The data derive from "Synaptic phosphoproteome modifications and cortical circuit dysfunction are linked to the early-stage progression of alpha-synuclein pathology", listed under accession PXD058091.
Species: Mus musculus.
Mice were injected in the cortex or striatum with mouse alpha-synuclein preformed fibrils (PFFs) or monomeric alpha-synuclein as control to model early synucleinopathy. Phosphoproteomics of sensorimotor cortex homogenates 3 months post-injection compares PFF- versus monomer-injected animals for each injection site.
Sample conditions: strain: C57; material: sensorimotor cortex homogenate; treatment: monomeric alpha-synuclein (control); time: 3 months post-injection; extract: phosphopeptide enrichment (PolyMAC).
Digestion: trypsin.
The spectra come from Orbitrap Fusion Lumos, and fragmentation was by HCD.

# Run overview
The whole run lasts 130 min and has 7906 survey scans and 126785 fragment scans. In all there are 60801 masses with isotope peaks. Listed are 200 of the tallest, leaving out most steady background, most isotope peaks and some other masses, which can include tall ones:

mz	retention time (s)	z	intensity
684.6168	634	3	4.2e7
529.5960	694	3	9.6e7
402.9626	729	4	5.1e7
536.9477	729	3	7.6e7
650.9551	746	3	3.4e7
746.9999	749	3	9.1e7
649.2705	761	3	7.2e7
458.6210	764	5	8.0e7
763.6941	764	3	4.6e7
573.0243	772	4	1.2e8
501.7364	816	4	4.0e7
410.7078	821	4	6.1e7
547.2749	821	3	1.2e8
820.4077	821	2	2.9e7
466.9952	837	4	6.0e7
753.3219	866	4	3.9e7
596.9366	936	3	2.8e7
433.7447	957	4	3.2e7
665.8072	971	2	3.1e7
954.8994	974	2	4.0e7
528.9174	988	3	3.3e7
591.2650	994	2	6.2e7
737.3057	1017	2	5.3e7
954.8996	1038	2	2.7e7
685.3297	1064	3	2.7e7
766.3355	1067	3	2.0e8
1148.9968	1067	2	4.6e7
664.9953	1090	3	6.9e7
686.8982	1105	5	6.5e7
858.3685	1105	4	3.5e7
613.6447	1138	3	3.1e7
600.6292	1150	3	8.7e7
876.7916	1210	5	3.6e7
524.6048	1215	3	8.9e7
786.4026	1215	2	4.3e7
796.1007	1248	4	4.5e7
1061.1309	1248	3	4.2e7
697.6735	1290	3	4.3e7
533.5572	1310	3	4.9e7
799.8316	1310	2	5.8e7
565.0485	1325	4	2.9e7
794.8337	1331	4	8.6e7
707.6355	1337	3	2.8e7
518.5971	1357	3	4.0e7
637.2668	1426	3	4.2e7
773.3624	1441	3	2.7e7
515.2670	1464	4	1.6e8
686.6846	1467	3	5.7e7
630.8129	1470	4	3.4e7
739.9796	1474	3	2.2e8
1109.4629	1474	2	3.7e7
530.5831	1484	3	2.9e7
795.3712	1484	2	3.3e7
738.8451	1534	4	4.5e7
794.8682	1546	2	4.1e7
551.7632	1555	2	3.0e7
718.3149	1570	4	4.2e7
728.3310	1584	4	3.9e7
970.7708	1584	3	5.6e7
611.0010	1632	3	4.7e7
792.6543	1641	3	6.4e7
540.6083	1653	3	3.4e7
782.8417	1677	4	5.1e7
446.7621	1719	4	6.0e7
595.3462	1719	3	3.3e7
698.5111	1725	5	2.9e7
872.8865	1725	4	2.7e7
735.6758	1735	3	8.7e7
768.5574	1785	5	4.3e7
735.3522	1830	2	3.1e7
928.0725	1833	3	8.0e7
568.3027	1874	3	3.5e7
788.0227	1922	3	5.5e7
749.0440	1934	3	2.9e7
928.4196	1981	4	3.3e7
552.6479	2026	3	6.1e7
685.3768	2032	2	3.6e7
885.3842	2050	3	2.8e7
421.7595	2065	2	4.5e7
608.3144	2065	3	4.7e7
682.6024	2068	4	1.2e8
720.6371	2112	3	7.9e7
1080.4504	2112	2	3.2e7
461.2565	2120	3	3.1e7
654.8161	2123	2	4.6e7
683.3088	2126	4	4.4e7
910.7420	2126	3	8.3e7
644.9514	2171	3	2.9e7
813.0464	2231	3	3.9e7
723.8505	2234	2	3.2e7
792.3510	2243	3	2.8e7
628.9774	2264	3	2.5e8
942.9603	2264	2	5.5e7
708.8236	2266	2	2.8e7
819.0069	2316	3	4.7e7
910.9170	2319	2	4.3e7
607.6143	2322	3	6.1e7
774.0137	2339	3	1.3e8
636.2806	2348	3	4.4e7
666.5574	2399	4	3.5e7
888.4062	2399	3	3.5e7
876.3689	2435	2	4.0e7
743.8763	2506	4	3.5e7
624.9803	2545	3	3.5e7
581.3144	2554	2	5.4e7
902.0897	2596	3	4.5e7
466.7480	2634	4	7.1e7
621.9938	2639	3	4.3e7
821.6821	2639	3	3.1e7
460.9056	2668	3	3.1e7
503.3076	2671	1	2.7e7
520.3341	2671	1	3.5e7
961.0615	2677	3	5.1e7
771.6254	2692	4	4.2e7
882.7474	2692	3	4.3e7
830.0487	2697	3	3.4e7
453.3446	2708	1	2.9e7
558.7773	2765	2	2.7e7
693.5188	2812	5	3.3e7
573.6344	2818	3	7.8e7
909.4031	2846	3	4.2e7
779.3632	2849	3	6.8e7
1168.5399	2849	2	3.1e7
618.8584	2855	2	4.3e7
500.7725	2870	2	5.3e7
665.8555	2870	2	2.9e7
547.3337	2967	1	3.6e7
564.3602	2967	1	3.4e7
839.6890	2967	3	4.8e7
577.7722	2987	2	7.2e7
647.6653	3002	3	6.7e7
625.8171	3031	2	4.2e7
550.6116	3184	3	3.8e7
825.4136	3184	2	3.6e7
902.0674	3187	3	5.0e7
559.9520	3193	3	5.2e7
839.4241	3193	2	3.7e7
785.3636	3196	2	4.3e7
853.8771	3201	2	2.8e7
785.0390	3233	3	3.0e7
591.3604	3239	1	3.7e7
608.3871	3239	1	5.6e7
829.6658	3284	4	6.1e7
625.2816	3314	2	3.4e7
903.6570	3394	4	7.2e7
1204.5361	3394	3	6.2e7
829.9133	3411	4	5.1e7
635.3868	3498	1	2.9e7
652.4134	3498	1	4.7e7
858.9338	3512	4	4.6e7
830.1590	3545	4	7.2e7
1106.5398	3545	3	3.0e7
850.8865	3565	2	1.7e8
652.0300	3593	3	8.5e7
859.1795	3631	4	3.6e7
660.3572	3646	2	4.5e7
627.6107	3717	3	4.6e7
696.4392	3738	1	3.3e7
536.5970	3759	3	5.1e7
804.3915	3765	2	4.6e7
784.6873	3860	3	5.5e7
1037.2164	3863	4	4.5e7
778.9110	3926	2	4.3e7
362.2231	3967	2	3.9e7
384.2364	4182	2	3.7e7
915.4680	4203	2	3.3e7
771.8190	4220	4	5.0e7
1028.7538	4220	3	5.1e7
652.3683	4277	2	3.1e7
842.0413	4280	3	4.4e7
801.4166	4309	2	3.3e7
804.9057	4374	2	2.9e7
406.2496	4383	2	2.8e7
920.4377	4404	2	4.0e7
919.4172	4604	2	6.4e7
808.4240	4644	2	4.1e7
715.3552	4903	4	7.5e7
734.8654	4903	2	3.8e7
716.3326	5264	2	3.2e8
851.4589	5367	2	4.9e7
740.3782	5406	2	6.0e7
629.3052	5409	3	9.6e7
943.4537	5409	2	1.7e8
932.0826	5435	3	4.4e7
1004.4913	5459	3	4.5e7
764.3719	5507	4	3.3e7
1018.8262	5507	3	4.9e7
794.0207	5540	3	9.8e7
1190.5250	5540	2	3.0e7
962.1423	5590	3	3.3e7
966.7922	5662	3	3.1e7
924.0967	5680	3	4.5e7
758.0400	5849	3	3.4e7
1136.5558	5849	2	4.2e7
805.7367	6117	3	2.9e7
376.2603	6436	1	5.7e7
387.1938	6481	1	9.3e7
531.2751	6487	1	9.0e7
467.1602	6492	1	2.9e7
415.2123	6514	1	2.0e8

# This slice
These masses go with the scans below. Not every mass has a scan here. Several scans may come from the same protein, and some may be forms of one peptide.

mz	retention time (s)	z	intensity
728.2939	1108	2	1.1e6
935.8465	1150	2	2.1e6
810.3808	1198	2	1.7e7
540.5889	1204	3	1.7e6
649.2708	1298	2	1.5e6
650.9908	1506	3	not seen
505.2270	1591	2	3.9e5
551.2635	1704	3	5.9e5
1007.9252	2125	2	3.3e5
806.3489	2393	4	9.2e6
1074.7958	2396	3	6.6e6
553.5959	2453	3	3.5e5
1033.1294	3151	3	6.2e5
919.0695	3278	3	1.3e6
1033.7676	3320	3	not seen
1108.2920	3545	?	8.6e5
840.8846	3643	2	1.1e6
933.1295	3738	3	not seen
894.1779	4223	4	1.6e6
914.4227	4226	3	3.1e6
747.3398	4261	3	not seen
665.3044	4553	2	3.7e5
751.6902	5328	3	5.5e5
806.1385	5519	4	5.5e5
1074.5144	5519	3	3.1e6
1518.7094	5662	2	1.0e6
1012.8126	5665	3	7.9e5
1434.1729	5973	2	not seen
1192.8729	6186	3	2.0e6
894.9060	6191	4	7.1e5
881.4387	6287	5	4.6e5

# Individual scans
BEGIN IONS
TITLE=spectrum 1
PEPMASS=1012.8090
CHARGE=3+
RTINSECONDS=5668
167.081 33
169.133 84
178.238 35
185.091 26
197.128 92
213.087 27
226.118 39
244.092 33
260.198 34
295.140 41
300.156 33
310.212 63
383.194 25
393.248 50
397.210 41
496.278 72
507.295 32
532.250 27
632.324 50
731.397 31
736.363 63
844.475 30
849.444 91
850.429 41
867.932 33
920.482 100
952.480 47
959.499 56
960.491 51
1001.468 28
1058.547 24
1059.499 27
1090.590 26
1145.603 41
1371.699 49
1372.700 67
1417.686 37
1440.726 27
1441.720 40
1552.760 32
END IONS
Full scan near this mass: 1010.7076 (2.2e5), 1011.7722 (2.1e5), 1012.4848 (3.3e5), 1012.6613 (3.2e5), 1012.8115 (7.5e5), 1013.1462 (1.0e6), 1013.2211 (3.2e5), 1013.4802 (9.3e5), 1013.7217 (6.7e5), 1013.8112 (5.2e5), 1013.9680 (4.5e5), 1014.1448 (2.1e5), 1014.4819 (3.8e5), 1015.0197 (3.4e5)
First choice: ADLPVITIDPAS[+79.9663]PQS[+79.9663]PESVDLVNEELK
Assignment confidence: 60%
Alternatives: ADLPVIT[+79.9663]IDPASPQS[+79.9663]PESVDLVNEELK - 15%; ADLPVIT[+79.9663]IDPAS[+79.9663]PQSPESVDLVNEELK - 10%
From: Sodium/hydrogen exchanger 1 (Slc9a1, Q61165)
Marked peaks, taking the likeliest candidate:
260.198,y2
300.156,b3
310.212,internal LPV
397.210,b4
496.278,b5
632.324,y5
731.397,y6
844.475,y7
959.499,y8
1145.603,y10
1371.699,y12
1372.700,y12+i
1440.726,y13-H3PO4
1441.720,y13-H3PO4+i

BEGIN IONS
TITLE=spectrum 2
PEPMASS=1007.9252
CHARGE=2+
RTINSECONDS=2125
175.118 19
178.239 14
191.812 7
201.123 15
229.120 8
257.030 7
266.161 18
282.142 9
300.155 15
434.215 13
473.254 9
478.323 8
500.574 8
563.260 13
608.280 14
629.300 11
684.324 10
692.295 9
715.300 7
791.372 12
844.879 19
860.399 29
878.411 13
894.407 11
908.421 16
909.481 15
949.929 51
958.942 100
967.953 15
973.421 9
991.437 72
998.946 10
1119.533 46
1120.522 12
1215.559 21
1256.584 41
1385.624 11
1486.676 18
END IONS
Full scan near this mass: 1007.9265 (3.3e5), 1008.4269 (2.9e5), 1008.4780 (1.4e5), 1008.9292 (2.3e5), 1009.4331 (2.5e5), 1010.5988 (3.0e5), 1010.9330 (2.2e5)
First choice: EVAMTEHKMS[+79.9663]VEEVC[+57.0215]R
Assignment confidence: 99%
From: Sodium/potassium-transporting ATPase subunit alpha-3 (Atp1a3, Q6PIC6)
Marked peaks:
175.118,y1
201.123,a2
229.120,b2
266.161,internal HK
282.142,b3-H2O
300.155,b3
434.215,y3
563.260,y4
692.295,y5
791.372,y6
844.879,y14-H3PO4^2
860.399,y7-H3PO4
894.407,y15-H3PO4^2
908.421,b8-H2O
958.942,precursor-H3PO4^2
991.437,y8-H3PO4
1119.533,y9-H3PO4
1256.584,y10-H3PO4
1385.624,y11-H3PO4
1486.676,y12-H3PO4

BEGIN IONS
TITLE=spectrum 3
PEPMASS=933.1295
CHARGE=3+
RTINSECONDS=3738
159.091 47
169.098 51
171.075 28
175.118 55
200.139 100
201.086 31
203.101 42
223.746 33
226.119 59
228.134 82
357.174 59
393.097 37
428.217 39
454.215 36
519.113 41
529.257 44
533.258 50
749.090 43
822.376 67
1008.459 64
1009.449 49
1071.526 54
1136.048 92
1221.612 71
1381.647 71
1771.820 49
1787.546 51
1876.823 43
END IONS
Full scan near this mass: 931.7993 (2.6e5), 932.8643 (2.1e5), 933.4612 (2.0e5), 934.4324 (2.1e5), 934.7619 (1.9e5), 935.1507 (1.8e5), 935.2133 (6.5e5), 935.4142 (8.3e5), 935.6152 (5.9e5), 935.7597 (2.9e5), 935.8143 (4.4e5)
First choice: NLEAVETLGSTSTIC[+57.0215]SDKTGTLTQN[+0.9840]R
Assignment confidence: 85%
Alternatives: NLEAVETLGSTSTIC[+57.0215]SDKTGTLTQ[+0.9840]NR - 5%
From: Sodium/potassium-transporting ATPase subunit alpha-3 (Atp1a3, Q6PIC6) (or a close relative)
Marked peaks, taking the likeliest candidate:
175.118,y1
200.139,a2
201.086,internal EA
228.134,b2
357.174,b3
428.217,b4
1071.526,y20^2
1136.048,y21^2
1221.612,y11
1381.647,y12

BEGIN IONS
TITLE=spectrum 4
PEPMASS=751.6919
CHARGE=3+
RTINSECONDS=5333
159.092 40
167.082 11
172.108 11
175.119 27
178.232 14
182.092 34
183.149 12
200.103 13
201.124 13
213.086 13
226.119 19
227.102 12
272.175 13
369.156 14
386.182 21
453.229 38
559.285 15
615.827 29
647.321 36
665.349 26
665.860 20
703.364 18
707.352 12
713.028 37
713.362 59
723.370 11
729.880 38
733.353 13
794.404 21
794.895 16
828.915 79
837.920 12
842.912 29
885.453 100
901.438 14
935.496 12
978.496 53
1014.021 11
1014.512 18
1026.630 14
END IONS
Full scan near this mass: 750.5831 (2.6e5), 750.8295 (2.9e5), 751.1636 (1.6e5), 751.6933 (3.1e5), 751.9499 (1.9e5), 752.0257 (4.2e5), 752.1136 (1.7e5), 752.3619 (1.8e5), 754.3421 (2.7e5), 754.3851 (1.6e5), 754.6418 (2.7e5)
First choice: QAWLS[+79.9663]EEVLAQPRPDMFR
Assignment confidence: 99%
From: Regulator of G-protein signaling 14 (Rgs14, P97492)
Marked peaks:
159.092,immonium W
172.108,a2
175.119,y1
182.092,b2-H2O
200.103,b2
213.086,internal PD
226.119,internal QP
369.156,b3-NH3
386.182,b3
453.229,y3
559.285,y9^2
615.827,y10^2
665.349,y11^2
729.880,y12^2
794.404,y13^2
828.915,y14-H3PO4^2
885.453,y15-H3PO4^2
901.438,y7-NH3
978.496,y16-H3PO4^2
1014.021,y17-H3PO4^2

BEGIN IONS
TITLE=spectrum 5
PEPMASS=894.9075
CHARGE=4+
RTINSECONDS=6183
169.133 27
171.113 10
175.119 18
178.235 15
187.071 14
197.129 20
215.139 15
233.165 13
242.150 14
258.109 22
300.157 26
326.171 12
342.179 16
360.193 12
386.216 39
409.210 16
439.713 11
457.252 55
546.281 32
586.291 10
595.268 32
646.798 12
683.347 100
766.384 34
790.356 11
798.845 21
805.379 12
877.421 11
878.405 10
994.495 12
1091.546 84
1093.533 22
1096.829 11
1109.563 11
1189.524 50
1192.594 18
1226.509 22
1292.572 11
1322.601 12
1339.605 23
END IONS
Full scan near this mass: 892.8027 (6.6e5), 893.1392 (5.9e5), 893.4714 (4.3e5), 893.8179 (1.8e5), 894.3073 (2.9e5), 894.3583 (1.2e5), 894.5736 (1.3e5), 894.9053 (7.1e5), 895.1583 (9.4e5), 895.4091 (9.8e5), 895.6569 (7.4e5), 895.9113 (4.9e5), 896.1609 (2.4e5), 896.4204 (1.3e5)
First choice: LTYSQETC[+57.0215]ENLQEMLGELFTPVET[+79.9663]PEAPNR
Assignment confidence: 90%
From: Syntaxin-binding protein 5 (Stxbp5, Q8K400)
Marked peaks:
171.113,internal LG
175.119,y1
187.071,internal GE
197.129,b2-H2O
215.139,b2
242.150,internal LQ
258.109,internal QE
300.157,internal LGE
326.171,internal PVE
342.179,y6^2
360.193,b3-H2O
386.216,y3
457.252,y4
546.281,y10-H3PO4^2
586.291,y5
595.268,y10^2
683.347,y6
766.384,y7-H3PO4
805.379,b7-H2O
994.495,y9-H3PO4
1091.546,y10-H3PO4
1189.524,y10
1192.594,y11-H3PO4
1226.509,b10

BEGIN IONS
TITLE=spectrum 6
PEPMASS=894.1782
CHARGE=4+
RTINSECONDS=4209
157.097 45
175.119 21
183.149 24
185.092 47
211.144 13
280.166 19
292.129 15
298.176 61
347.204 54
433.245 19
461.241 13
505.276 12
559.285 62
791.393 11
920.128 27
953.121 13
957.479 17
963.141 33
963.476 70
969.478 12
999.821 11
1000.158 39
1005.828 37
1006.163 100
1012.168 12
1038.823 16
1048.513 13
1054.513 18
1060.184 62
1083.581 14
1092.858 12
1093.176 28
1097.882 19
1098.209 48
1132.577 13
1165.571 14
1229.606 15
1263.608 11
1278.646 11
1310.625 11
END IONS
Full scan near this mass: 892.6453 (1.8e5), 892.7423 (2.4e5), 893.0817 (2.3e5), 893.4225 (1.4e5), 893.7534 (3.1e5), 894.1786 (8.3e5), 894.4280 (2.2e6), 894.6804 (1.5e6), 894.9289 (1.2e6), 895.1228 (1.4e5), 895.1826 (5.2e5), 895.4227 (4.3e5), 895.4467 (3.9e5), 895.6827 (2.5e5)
First choice: SPLYQEC[+57.0215]LLAEAEGRPLREPGSSHLGS[+79.9663]PDTAR
Assignment confidence: 50%
Alternatives: SPLYQEC[+57.0215]LLAEAEGRPLREPGSS[+79.9663]HLGSPDTAR - 5%
From: Regulator of G-protein signaling 14 (Rgs14, P97492), if the peptide is right
Marked peaks, taking the likeliest candidate:
157.097,a2
175.119,y1
185.092,b2
280.166,b3-H2O
298.176,b3
347.204,y3
433.245,a4
461.241,b4
559.285,y5
1263.608,y13-H3PO4

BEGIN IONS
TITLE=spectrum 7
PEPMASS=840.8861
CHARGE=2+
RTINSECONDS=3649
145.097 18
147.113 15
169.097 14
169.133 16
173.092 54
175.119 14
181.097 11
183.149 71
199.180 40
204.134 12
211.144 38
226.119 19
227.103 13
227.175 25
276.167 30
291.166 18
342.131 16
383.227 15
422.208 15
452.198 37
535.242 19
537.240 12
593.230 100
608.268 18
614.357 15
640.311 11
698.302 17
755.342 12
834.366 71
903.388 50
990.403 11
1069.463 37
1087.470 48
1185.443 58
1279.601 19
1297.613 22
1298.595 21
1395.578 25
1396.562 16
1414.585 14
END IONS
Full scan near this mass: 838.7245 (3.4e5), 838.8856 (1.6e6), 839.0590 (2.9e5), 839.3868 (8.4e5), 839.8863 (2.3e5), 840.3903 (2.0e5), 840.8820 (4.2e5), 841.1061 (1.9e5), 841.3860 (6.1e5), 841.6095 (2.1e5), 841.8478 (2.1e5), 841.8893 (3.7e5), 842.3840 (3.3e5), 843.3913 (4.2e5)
First choice: TAIPLPSS[+79.9663]PEADMSGK
Assignment confidence: 95%
From: NUAK family SNF1-like kinase 1 (Nuak1, Q641K5)
Marked peaks:
145.097,a2
147.113,y1
173.092,b2
183.149,internal IP-CO
204.134,y2
211.144,internal IP
227.103,internal PE
291.166,y3
383.227,b4
422.208,y4
452.198,y9-H3PO4^2
537.240,y5
593.230,y11^2
608.268,y6
698.302,y13^2
834.366,y8
903.388,y9-H3PO4
990.403,y10-H3PO4
1087.470,y11-H3PO4
1185.443,y11
1297.613,y13-H3PO4
1395.578,y13

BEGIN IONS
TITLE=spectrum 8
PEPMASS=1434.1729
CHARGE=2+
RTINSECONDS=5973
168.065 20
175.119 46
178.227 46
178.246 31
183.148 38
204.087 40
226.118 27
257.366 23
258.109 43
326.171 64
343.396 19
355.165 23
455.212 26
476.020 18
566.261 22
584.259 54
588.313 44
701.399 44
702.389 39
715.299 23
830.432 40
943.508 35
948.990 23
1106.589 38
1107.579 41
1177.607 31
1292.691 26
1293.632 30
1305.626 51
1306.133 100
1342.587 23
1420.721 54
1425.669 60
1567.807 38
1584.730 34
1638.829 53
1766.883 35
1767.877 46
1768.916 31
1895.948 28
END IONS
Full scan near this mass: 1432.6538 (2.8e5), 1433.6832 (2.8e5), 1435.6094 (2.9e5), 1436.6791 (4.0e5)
First choice: EQPLDEEMKEAFQN[+0.9840]AYLELGGLGER
Assignment confidence: 75%
Alternatives: EQPLDEEMKEAFQ[+0.9840]NAYLELGGLGER - 25%
From: Sodium/potassium-transporting ATPase subunit alpha-3 (Atp1a3, Q6PIC6)
Marked peaks, taking the likeliest candidate:
175.119,y1
226.118,internal QP
258.109,b2
326.171,internal PLD
355.165,b3
455.212,internal PLDE
584.259,internal PLDEE
588.313,y6
701.399,y7
715.299,internal PLDEEM
830.432,y8
943.508,y9
1106.589,y10
1177.607,y11
1305.626,y23^2
1306.133,y23^2+i
1420.721,y13
1425.669,precursor-NH3^2
1638.829,y15
1767.877,y16
1895.948,y17

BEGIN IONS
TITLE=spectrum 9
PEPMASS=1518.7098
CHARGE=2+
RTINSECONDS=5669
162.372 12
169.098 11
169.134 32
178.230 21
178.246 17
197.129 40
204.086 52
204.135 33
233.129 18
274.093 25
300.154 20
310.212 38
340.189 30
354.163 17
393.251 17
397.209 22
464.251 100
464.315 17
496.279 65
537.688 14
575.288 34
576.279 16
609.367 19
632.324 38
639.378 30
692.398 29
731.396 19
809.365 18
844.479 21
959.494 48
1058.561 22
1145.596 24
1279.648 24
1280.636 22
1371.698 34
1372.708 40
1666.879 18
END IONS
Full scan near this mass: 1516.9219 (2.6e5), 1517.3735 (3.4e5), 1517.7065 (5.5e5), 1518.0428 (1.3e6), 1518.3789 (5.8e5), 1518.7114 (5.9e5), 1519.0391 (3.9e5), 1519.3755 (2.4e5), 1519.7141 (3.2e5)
First choice: ADLPVITIDPAS[+79.9663]PQS[+79.9663]PESVDLVNEELK
Assignment confidence: 85%
Alternatives: ADLPVIT[+79.9663]IDPASPQS[+79.9663]PESVDLVNEELK - 5%
From: Sodium/hydrogen exchanger 1 (Slc9a1, Q61165)
Marked peaks, taking the likeliest candidate:
300.154,b3
310.212,internal LPV
397.209,b4
496.279,b5
609.367,b6
632.324,y5
692.398,b7-H2O
731.396,y6
844.479,y7
959.494,y8
1058.561,y9
1145.596,y10
1371.698,y12
1372.708,y12+i

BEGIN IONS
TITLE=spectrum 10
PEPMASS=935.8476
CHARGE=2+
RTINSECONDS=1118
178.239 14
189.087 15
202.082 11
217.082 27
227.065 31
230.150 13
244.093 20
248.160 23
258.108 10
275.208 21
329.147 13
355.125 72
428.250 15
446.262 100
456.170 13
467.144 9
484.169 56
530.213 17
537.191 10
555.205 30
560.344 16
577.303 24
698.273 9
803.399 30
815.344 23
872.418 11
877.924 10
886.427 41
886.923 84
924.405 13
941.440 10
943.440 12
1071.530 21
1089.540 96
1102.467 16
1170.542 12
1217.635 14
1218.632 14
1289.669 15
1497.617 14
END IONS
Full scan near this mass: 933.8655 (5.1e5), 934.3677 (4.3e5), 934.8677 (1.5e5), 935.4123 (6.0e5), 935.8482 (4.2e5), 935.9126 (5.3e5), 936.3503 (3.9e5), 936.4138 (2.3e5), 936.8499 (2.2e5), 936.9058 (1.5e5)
First choice: SENS[+79.9663]STQSS[+79.9663]PEMPTTK
Assignment confidence: 35%
Alternatives: SENSS[+79.9663]TQSS[+79.9663]PEMPTTK - 20%; SENSSTQS[+79.9663]S[+79.9663]PEMPTTK - 10%; SENSST[+79.9663]QSS[+79.9663]PEMPTTK - 10%
From: Rap1 GTPase-activating protein 1 (Rap1gap, A2ALS5), if the peptide is right
Marked peaks, taking the likeliest candidate:
189.087,a2
217.082,b2
230.150,y2-H2O
248.160,y2
428.250,y4-H2O
446.262,y4
577.303,y5
803.399,y7
872.418,y8-H3PO4

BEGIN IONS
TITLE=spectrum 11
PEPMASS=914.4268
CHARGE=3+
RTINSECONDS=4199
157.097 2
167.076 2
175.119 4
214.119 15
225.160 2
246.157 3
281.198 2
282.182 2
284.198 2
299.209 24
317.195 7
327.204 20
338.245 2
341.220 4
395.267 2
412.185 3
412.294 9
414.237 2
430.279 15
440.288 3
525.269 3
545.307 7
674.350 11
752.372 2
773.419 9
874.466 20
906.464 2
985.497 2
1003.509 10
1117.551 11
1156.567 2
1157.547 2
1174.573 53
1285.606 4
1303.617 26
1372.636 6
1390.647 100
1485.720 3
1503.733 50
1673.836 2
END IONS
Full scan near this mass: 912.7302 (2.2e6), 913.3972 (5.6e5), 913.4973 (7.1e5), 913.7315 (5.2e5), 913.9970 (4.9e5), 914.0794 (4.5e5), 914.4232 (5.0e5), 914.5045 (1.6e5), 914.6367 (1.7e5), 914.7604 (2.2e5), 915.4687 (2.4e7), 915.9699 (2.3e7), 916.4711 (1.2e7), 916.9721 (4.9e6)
First choice: no confident match

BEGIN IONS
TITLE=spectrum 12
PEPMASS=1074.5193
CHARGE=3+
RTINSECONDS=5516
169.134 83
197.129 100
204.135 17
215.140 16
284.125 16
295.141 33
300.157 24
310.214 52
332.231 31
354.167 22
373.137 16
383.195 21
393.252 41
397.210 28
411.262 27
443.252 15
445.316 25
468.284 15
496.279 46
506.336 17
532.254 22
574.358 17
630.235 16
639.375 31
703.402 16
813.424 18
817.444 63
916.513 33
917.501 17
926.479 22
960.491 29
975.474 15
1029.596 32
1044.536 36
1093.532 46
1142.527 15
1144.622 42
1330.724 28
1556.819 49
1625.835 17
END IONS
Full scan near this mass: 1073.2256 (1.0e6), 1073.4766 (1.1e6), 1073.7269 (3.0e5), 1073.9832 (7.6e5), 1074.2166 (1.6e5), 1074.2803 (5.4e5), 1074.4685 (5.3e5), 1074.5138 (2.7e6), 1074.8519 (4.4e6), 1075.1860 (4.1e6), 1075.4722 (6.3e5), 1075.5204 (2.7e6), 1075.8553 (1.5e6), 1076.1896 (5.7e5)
Against scan 9, this peptide measures about 185.13 Da heavier. The peaks in common include that scan's b3, b4 and b5. Shifted by that mass: scan 9's y5 to 817.444 (y7 here), y6 to 916.513 (y8 here), y7 to 1029.596 (y9 here), y8 to 1144.622 (y10 here), y10 to 1330.724 (y12 here).
First choice: ADLPVITIDPAS[+79.9663]PQS[+79.9663]PESVDLVNEELKGK
Assignment confidence: 99%
From: Sodium/hydrogen exchanger 1 (Slc9a1, Q61165)
Marked peaks:
169.134,internal PV-CO
197.129,internal PV
204.135,y2
215.140,internal IT
284.125,internal DPA
300.157,b3
310.214,internal LPV
332.231,y3
373.137,internal NEE
397.210,b4
411.262,internal PVIT
443.252,internal ITID
445.316,y4
468.284,a5
496.279,b5
574.358,y5
639.375,internal PVITID
703.402,y6
813.424,y15-H3PO4^2
817.444,y7
916.513,y8
1029.596,y9
1093.532,y20-H3PO4^2
1144.622,y10
1330.724,y12
1556.819,y14
1625.835,y15-H3PO4

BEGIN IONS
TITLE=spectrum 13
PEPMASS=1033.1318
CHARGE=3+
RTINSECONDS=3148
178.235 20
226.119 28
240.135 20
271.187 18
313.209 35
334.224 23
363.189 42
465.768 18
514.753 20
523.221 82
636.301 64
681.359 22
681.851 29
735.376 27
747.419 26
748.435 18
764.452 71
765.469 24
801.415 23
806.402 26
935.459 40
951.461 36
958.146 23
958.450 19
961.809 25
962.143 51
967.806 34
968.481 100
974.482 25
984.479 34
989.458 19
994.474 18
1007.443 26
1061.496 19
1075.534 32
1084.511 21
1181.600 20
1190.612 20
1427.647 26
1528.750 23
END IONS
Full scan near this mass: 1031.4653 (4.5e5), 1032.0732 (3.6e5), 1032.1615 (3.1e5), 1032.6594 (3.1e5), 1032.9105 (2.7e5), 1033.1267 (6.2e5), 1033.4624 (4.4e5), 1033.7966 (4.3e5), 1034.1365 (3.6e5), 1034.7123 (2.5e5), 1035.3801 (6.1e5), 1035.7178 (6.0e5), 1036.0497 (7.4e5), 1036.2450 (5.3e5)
First choice: RRPVSVS[+79.9663]PS[+79.9663]SSQEISENQYAVIC[+57.0215]SEK
Assignment confidence: 50%
Alternatives: RRPVSVS[+79.9663]PSSS[+79.9663]QEISENQYAVIC[+57.0215]SEK - 10%; RRPVS[+79.9663]VSPS[+79.9663]SSQEISENQYAVIC[+57.0215]SEK - 10%; RRPVSVS[+79.9663]PSS[+79.9663]SQEISENQYAVIC[+57.0215]SEK - 10%
From: Syntaxin-binding protein 5 (Stxbp5, Q8K400), if the peptide is right
Marked peaks, taking the likeliest candidate:
313.209,b2
363.189,y3
514.753,b9-H3PO4^2
523.221,y4
636.301,y5
735.376,y6
764.452,b7-H3PO4
806.402,y7
951.461,y8-H2O
1427.647,y12

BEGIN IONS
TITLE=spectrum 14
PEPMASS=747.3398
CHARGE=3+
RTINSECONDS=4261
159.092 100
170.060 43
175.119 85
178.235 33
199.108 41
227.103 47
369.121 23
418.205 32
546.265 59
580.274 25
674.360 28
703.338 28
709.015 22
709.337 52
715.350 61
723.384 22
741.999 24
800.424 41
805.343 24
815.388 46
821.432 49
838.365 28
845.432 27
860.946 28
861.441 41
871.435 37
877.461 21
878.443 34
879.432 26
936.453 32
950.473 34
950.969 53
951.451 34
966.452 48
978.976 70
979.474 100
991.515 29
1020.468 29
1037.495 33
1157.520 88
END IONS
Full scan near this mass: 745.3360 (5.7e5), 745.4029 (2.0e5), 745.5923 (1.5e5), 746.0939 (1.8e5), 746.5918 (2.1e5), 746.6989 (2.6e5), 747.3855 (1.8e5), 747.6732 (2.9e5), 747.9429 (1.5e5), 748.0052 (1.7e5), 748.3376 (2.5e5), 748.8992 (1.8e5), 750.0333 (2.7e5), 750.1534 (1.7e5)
First choice: WGSALLSRNHS[+79.9663]LEEEFER
Assignment confidence: 75%
Alternatives: WGS[+79.9663]ALLSRNHSLEEEFER - 10%
From: PEX5-related protein (Pex5l, Q8C437)
Marked peaks, taking the likeliest candidate:
159.092,immonium W
175.119,y1
580.274,y4
838.365,y6
951.451,y7
1020.468,y8-H3PO4
1157.520,y9-H3PO4

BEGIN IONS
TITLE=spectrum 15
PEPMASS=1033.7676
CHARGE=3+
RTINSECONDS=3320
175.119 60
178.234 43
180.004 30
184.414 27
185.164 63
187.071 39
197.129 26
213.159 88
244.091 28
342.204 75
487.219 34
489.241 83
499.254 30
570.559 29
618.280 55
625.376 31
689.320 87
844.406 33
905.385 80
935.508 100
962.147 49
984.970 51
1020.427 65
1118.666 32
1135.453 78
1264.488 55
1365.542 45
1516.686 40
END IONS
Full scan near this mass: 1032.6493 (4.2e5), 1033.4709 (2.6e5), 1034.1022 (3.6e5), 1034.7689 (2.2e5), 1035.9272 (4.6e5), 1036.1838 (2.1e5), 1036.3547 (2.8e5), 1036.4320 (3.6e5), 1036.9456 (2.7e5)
First choice: LVELPVSS[+79.9663]QPSAEDSDTEDDSEAEQGER
Assignment confidence: 35%
Alternatives: LVELPVS[+79.9663]SQPSAEDSDTEDDSEAEQGER - 30%; LVELPVSSQPS[+79.9663]AEDSDTEDDSEAEQGER - 10%; LVELPVSSQPSAEDS[+79.9663]DTEDDSEAEQGER - 10%
From: E3 ubiquitin-protein ligase HERC2 (Herc2, Q4U2R1)
Marked peaks, taking the likeliest candidate:
175.119,y1
185.164,a2
187.071,internal GE
197.129,internal PV
213.159,b2
342.204,b3
489.241,y4
618.280,y5
689.320,y6
905.385,y8
935.508,b9-H3PO4
1020.427,y9
1135.453,y10
1264.488,y11
1365.542,y12

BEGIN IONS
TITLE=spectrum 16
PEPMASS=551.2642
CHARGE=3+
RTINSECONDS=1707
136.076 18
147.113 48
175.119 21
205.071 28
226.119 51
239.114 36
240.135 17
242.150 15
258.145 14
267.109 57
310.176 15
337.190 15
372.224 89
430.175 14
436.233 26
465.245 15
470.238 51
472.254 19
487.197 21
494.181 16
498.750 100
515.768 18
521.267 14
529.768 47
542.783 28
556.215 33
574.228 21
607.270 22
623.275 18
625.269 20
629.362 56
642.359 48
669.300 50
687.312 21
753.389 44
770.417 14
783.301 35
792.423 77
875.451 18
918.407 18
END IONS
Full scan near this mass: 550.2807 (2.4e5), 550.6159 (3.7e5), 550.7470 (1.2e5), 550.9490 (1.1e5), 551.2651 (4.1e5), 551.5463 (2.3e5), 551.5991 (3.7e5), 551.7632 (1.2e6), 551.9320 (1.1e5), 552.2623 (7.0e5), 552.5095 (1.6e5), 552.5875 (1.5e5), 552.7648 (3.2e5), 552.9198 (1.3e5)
First choice: KYN[+0.9840]TDC[+57.0215]VQGLTHSK
Assignment confidence: 80%
From: Sodium/potassium-transporting ATPase subunit alpha-3 (Atp1a3, Q6PIC6), if the peptide is right
Marked peaks:
136.076,immonium Y
147.113,y1
472.254,y4
623.275,b5
642.359,y6
753.389,y7-NH3
770.417,y7
783.301,b6

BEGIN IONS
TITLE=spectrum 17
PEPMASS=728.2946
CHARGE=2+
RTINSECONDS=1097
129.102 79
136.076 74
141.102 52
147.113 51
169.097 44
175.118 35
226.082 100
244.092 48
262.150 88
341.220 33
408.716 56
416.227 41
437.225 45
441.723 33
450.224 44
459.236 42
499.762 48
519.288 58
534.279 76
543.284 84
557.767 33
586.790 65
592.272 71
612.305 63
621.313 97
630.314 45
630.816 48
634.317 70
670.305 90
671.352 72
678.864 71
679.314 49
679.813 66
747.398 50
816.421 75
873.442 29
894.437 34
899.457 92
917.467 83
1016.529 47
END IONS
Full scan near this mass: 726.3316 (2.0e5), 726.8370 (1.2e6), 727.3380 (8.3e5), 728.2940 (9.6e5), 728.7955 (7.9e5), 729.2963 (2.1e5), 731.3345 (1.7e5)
First choice: SSS[+79.9663]VTS[+79.9663]IDKESR
Assignment confidence: 90%
From: Syntaxin-binding protein 5 (Stxbp5, Q8K400)
Marked peaks:
175.118,y1
244.092,b3-H3PO4
262.150,y2
408.716,y7-H3PO4^2
459.236,y8-H3PO4^2
519.288,y4
557.767,y9^2
592.272,y10-H3PO4^2
634.317,y5
747.398,y6
816.421,y7-H3PO4
917.467,y8-H3PO4
1016.529,y9-H3PO4

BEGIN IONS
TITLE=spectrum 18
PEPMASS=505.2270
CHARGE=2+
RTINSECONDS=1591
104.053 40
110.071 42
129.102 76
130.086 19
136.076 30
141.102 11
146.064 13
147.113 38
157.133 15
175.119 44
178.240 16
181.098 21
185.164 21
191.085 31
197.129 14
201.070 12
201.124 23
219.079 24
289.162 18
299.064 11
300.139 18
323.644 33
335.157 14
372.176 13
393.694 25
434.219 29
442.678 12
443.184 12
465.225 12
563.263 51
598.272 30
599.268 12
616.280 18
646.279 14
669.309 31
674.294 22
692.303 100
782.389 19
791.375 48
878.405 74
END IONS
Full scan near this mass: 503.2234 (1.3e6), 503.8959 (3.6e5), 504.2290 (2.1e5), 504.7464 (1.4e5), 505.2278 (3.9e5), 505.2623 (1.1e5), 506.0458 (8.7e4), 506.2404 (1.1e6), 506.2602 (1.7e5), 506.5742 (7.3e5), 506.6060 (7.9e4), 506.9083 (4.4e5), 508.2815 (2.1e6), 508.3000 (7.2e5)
Compared with scan 2, this peptide measures about 1005.40 Da lighter. Shared peaks include scan 2's y1, y3, y4, y5 and y6.
First choice: MSVEEVC[+57.0215]R
Assignment confidence: 95%
From: Sodium/potassium-transporting ATPase subunit alpha-3 (Atp1a3, Q6PIC6)
Marked peaks:
104.053,immonium M
175.119,y1
191.085,a2
201.070,b2-H2O
219.079,b2
300.139,b3-H2O
434.219,y3
563.263,y4
674.294,y5-H2O
692.303,y5
791.375,y6
878.405,y7

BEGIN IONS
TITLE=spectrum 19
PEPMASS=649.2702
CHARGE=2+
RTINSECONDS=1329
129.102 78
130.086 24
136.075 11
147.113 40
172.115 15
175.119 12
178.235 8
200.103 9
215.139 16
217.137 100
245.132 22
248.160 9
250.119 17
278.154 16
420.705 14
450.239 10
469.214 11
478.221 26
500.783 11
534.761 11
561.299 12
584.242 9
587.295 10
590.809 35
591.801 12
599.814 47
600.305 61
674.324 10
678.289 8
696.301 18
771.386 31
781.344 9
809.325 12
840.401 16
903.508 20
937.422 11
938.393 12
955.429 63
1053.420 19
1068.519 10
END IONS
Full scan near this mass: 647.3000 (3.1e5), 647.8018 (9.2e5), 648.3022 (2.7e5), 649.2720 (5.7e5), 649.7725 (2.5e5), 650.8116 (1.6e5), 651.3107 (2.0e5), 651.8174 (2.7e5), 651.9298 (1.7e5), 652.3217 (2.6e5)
First choice: MLDS[+79.9663]PSHTAMK
Assignment confidence: 99%
From: HEAT repeat-containing protein 5B (Heatr5b, Q8C547)
Marked peaks:
129.102,y1-H2O
130.086,y1-NH3
147.113,y1
217.137,a2
245.132,b2
278.154,y2
420.705,y8-H3PO4^2
450.239,y4
478.221,y9-H3PO4^2
534.761,y10-H3PO4^2
587.295,y5
674.324,y6
771.386,y7
840.401,y8-H3PO4
938.393,y8
955.429,y9-H3PO4
1053.420,y9
1068.519,y10-H3PO4

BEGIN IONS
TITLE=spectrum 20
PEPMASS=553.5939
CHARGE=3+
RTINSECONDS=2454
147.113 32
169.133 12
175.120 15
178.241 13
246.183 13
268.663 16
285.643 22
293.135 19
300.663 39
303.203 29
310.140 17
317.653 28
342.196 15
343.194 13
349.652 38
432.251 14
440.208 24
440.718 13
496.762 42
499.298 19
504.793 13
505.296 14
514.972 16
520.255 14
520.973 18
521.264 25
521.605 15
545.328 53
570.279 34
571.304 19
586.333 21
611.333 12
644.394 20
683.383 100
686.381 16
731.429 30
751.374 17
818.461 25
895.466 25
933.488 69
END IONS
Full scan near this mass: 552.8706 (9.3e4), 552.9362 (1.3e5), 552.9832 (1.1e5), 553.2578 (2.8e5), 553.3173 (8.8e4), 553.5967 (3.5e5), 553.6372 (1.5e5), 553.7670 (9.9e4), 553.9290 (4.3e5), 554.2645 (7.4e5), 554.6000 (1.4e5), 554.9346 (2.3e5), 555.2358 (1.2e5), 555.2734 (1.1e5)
First choice: M[+15.9949]SKS[+79.9663]PVDSSVLEGVK
Assignment confidence: 80%
Alternatives: M[+15.9949]S[+79.9663]KSPVDSSVLEGVK - 20%
From: PEX5-related protein (Pex5l, Q8C437)
Marked peaks, taking the likeliest candidate:
147.113,y1
246.183,y2
303.203,y3
545.328,y5
644.394,y6
731.429,y7
818.461,y8
933.488,y9

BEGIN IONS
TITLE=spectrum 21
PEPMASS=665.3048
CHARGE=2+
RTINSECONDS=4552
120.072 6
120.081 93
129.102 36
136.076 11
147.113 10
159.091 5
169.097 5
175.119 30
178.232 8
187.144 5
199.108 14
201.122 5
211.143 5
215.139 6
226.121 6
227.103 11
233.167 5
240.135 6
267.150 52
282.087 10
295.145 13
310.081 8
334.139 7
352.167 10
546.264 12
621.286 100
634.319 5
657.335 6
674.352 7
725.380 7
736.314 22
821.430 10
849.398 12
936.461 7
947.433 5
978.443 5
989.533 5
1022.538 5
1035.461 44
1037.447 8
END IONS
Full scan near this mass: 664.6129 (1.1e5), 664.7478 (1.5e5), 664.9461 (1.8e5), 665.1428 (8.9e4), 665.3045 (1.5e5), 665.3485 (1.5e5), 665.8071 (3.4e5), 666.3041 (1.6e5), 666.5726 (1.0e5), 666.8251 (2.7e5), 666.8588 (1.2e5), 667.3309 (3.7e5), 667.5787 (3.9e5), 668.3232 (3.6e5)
First choice: FFGEIDPSMMR
Assignment confidence: 99%
From: Voltage-dependent calcium channel subunit alpha-2/delta-1 (Cacna2d1, O08532)
Marked peaks:
120.081,immonium F
175.119,y1
267.150,a2
295.145,b2
334.139,internal FGE
352.167,b3
621.286,y5
736.314,y6
849.398,y7
978.443,y8
1035.461,y9

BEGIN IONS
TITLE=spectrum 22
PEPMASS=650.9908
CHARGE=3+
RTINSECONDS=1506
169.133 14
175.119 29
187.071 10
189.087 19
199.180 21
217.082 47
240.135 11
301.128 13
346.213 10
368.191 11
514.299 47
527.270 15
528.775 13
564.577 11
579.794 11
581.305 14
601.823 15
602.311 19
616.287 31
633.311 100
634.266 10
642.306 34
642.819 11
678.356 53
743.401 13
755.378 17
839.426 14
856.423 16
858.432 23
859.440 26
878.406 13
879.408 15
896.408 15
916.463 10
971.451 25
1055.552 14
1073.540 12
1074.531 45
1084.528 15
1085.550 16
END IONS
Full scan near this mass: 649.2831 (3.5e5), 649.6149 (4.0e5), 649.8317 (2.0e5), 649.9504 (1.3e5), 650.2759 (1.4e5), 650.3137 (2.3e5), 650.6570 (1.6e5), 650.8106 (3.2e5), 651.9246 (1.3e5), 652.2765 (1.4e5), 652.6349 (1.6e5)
First choice: no confident match

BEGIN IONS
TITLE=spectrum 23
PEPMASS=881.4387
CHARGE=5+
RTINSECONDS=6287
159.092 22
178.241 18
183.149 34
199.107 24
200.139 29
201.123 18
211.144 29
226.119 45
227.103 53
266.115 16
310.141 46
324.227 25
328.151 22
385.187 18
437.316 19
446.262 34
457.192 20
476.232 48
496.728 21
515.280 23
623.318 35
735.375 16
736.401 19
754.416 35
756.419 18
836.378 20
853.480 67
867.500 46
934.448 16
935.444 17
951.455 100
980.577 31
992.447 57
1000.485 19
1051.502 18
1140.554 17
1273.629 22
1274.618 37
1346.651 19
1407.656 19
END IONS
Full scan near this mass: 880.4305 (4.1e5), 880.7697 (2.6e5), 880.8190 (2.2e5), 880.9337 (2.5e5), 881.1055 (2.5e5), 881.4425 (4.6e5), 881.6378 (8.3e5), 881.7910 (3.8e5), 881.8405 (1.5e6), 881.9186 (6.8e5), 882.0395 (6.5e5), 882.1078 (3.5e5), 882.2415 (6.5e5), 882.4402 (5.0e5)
First choice: EGPFPLILLPQFGGYWIEGTNHEISSLPETEPLQS[+79.9663]PTTK
Assignment confidence: 60%
From: Rap1 GTPase-activating protein 1 (Rap1gap, A2ALS5), if the peptide is right
Marked peaks:
159.092,immonium W
183.149,internal PL-CO
199.107,internal PT
201.123,internal IS
211.144,internal PL
226.119,internal PQ
227.103,internal PE
266.115,b3-H2O
310.141,internal PET-H2O
324.227,internal PLI
328.151,internal PET
437.316,internal PLIL
446.262,y4
457.192,internal PETE
476.232,y8^2
515.280,y5-H3PO4
623.318,b6-H2O
736.401,b7-H2O
754.416,b7
853.480,y8-H3PO4
867.500,b8
951.455,y8
980.577,b9
1407.656,y12

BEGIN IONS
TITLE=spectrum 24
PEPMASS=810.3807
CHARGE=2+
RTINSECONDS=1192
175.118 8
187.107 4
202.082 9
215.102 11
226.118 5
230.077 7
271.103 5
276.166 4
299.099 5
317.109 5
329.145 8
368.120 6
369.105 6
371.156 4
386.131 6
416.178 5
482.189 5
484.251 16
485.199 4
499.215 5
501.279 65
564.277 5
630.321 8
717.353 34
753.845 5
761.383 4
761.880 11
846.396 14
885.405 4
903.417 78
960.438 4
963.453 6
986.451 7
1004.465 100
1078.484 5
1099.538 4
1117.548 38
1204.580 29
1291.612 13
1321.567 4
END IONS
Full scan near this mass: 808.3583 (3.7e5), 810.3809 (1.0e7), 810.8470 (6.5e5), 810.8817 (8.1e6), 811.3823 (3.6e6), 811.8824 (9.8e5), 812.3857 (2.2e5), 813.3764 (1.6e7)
First choice: VDNSSLTGESEPQTR
Assignment confidence: 99%
From: Sodium/potassium-transporting ATPase subunit alpha-3 (Atp1a3, Q6PIC6) (or a close relative)
Marked peaks:
175.118,y1
187.107,a2
202.082,internal NS
215.102,b2
226.118,internal PQ
230.077,internal DN
276.166,y2
299.099,internal DNS-H2O
317.109,internal DNS
329.145,b3
416.178,b4
484.251,y4-NH3
485.199,b5-H2O
501.279,y4
630.321,y5
846.396,y7
986.451,y9-H2O
1004.465,y9
1099.538,y10-H2O
1117.548,y10
1204.580,y11
1291.612,y12
Another precursor seems to contribute: NGKDQDAEQAPEYR (2+), giving y4 564.277, y8 963.453, y9 1078.484, y11 1321.567

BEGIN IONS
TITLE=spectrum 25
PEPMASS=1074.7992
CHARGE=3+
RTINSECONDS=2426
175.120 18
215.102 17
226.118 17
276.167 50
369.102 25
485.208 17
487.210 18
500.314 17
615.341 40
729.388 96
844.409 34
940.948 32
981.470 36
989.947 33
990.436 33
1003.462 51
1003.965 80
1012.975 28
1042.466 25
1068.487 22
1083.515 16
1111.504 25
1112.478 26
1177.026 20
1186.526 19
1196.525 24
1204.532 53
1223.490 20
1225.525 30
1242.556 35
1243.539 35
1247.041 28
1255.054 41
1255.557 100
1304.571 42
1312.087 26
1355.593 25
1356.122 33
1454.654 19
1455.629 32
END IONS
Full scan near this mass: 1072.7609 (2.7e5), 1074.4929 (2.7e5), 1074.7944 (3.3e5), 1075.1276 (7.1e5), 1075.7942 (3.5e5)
Against scan 24, the neutral mass is about 1602.63 Da heavier. Shared peaks include that scan's b2, y1 and y2.
First choice: VDNSSLTGESEPQTRS[+79.9663]PDC[+57.0215]THDNPLETR
Assignment confidence: 90%
Alternatives: VDNSSLTGESEPQT[+79.9663]RSPDC[+57.0215]THDNPLETR - 10%
From: Sodium/potassium-transporting ATPase subunit alpha-3 (Atp1a3, Q6PIC6)
Marked peaks, taking the likeliest candidate:
175.120,y1
215.102,b2
226.118,internal PQ
276.167,y2
485.208,b5-H2O
615.341,y5
729.388,y6
844.409,y7
981.470,y8
990.436,b10
1003.462,y17-H3PO4^2
1003.965,y17-H3PO4^2+i
1111.504,y19-H3PO4^2
1204.532,y21-H3PO4^2
1225.525,y10-NH3
1242.556,y10
1255.054,y22-H3PO4^2
1255.557,y22-H3PO4^2+i
1454.654,y12
1455.629,y26-H3PO4^2

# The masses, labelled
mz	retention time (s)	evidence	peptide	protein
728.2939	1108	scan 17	SSS[+79.9663]VTS[+79.9663]IDKESR	Stxbp5
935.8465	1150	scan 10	SENS[+79.9663]STQSS[+79.9663]PEMPTTK (only a guess)	Rap1gap, if the peptide is right
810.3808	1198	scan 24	VDNSSLTGESEPQTR	Atp1a3 (or a close relative)
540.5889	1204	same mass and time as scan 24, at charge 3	VDNSSLTGESEPQTR	Atp1a3 (or a close relative)
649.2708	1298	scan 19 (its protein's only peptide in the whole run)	MLDS[+79.9663]PSHTAMK	Heatr5b (rests on one peptide)
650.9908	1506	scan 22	unlabelled	-
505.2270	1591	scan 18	MSVEEVC[+57.0215]R	Atp1a3
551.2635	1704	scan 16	KYN[+0.9840]TDC[+57.0215]VQGLTHSK (uncertain)	Atp1a3, if the peptide is right
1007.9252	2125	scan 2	EVAMTEHKMS[+79.9663]VEEVC[+57.0215]R	Atp1a3
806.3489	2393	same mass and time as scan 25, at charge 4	VDNSSLTGESEPQTRS[+79.9663]PDC[+57.0215]THDNPLETR (site uncertain)	Atp1a3
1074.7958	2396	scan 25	VDNSSLTGESEPQTRS[+79.9663]PDC[+57.0215]THDNPLETR (site uncertain)	Atp1a3
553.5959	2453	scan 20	M[+15.9949]SKS[+79.9663]PVDSSVLEGVK (site uncertain)	Pex5l
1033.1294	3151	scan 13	RRPVSVS[+79.9663]PS[+79.9663]SSQEISENQYAVIC[+57.0215]SEK (uncertain)	Stxbp5, if the peptide is right
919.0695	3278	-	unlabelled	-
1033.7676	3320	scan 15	LVELPVSS[+79.9663]QPSAEDSDTEDDSEAEQGER (site uncertain)	Herc2
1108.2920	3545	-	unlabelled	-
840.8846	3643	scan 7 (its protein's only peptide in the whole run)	TAIPLPSS[+79.9663]PEADMSGK	Nuak1 (rests on one peptide)
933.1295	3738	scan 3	NLEAVETLGSTSTIC[+57.0215]SDKTGTLTQN[+0.9840]R (site uncertain)	Atp1a3 (or a close relative)
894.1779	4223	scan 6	SPLYQEC[+57.0215]LLAEAEGRPLREPGSSHLGS[+79.9663]PDTAR (only a guess)	Rgs14, if the peptide is right
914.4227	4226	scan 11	unlabelled	-
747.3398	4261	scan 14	WGSALLSRNHS[+79.9663]LEEEFER (site uncertain)	Pex5l
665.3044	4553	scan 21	FFGEIDPSMMR	Cacna2d1
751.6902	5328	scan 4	QAWLS[+79.9663]EEVLAQPRPDMFR	Rgs14
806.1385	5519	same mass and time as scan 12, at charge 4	ADLPVITIDPAS[+79.9663]PQS[+79.9663]PESVDLVNEELKGK	Slc9a1
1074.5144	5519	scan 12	ADLPVITIDPAS[+79.9663]PQS[+79.9663]PESVDLVNEELKGK	Slc9a1
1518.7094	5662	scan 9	ADLPVITIDPAS[+79.9663]PQS[+79.9663]PESVDLVNEELK (site uncertain)	Slc9a1
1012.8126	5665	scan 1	ADLPVITIDPAS[+79.9663]PQS[+79.9663]PESVDLVNEELK (site uncertain)	Slc9a1
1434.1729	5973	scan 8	EQPLDEEMKEAFQN[+0.9840]AYLELGGLGER (site uncertain)	Atp1a3
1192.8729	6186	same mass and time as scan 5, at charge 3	LTYSQETC[+57.0215]ENLQEMLGELFTPVET[+79.9663]PEAPNR	Stxbp5
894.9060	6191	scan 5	LTYSQETC[+57.0215]ENLQEMLGELFTPVET[+79.9663]PEAPNR	Stxbp5
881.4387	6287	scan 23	EGPFPLILLPQFGGYWIEGTNHEISSLPETEPLQS[+79.9663]PTTK (uncertain)	Rap1gap, if the peptide is right

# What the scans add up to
- Scans 1, 9 and 12: 2 peptides of Sodium/hydrogen exchanger 1 (Slc9a1, Q61165). These scans cover residues 716-744 of its 820 residues.
- Scans 2, 3, 8, 18, 24 and 25: 6 peptides of Sodium/potassium-transporting ATPase subunit alpha-3 (Atp1a3, Q6PIC6). These scans cover residues 28-43, 203-230, 350-375 and 517-541 of its 1013 residues. 2 of the peptides could also come from a close relative. Scan 16 may belong here too.
- Scans 5 and 17: 2 peptides of Syntaxin-binding protein 5 (Stxbp5, Q8K400). These scans cover residues 781-792 and 1017-1046 of its 1152 residues. Scan 13 may belong here too.
- Scans 14 and 20: 2 peptides of PEX5-related protein (Pex5l, Q8C437). These scans cover residues 192-209 and 385-399 of its 567 residues.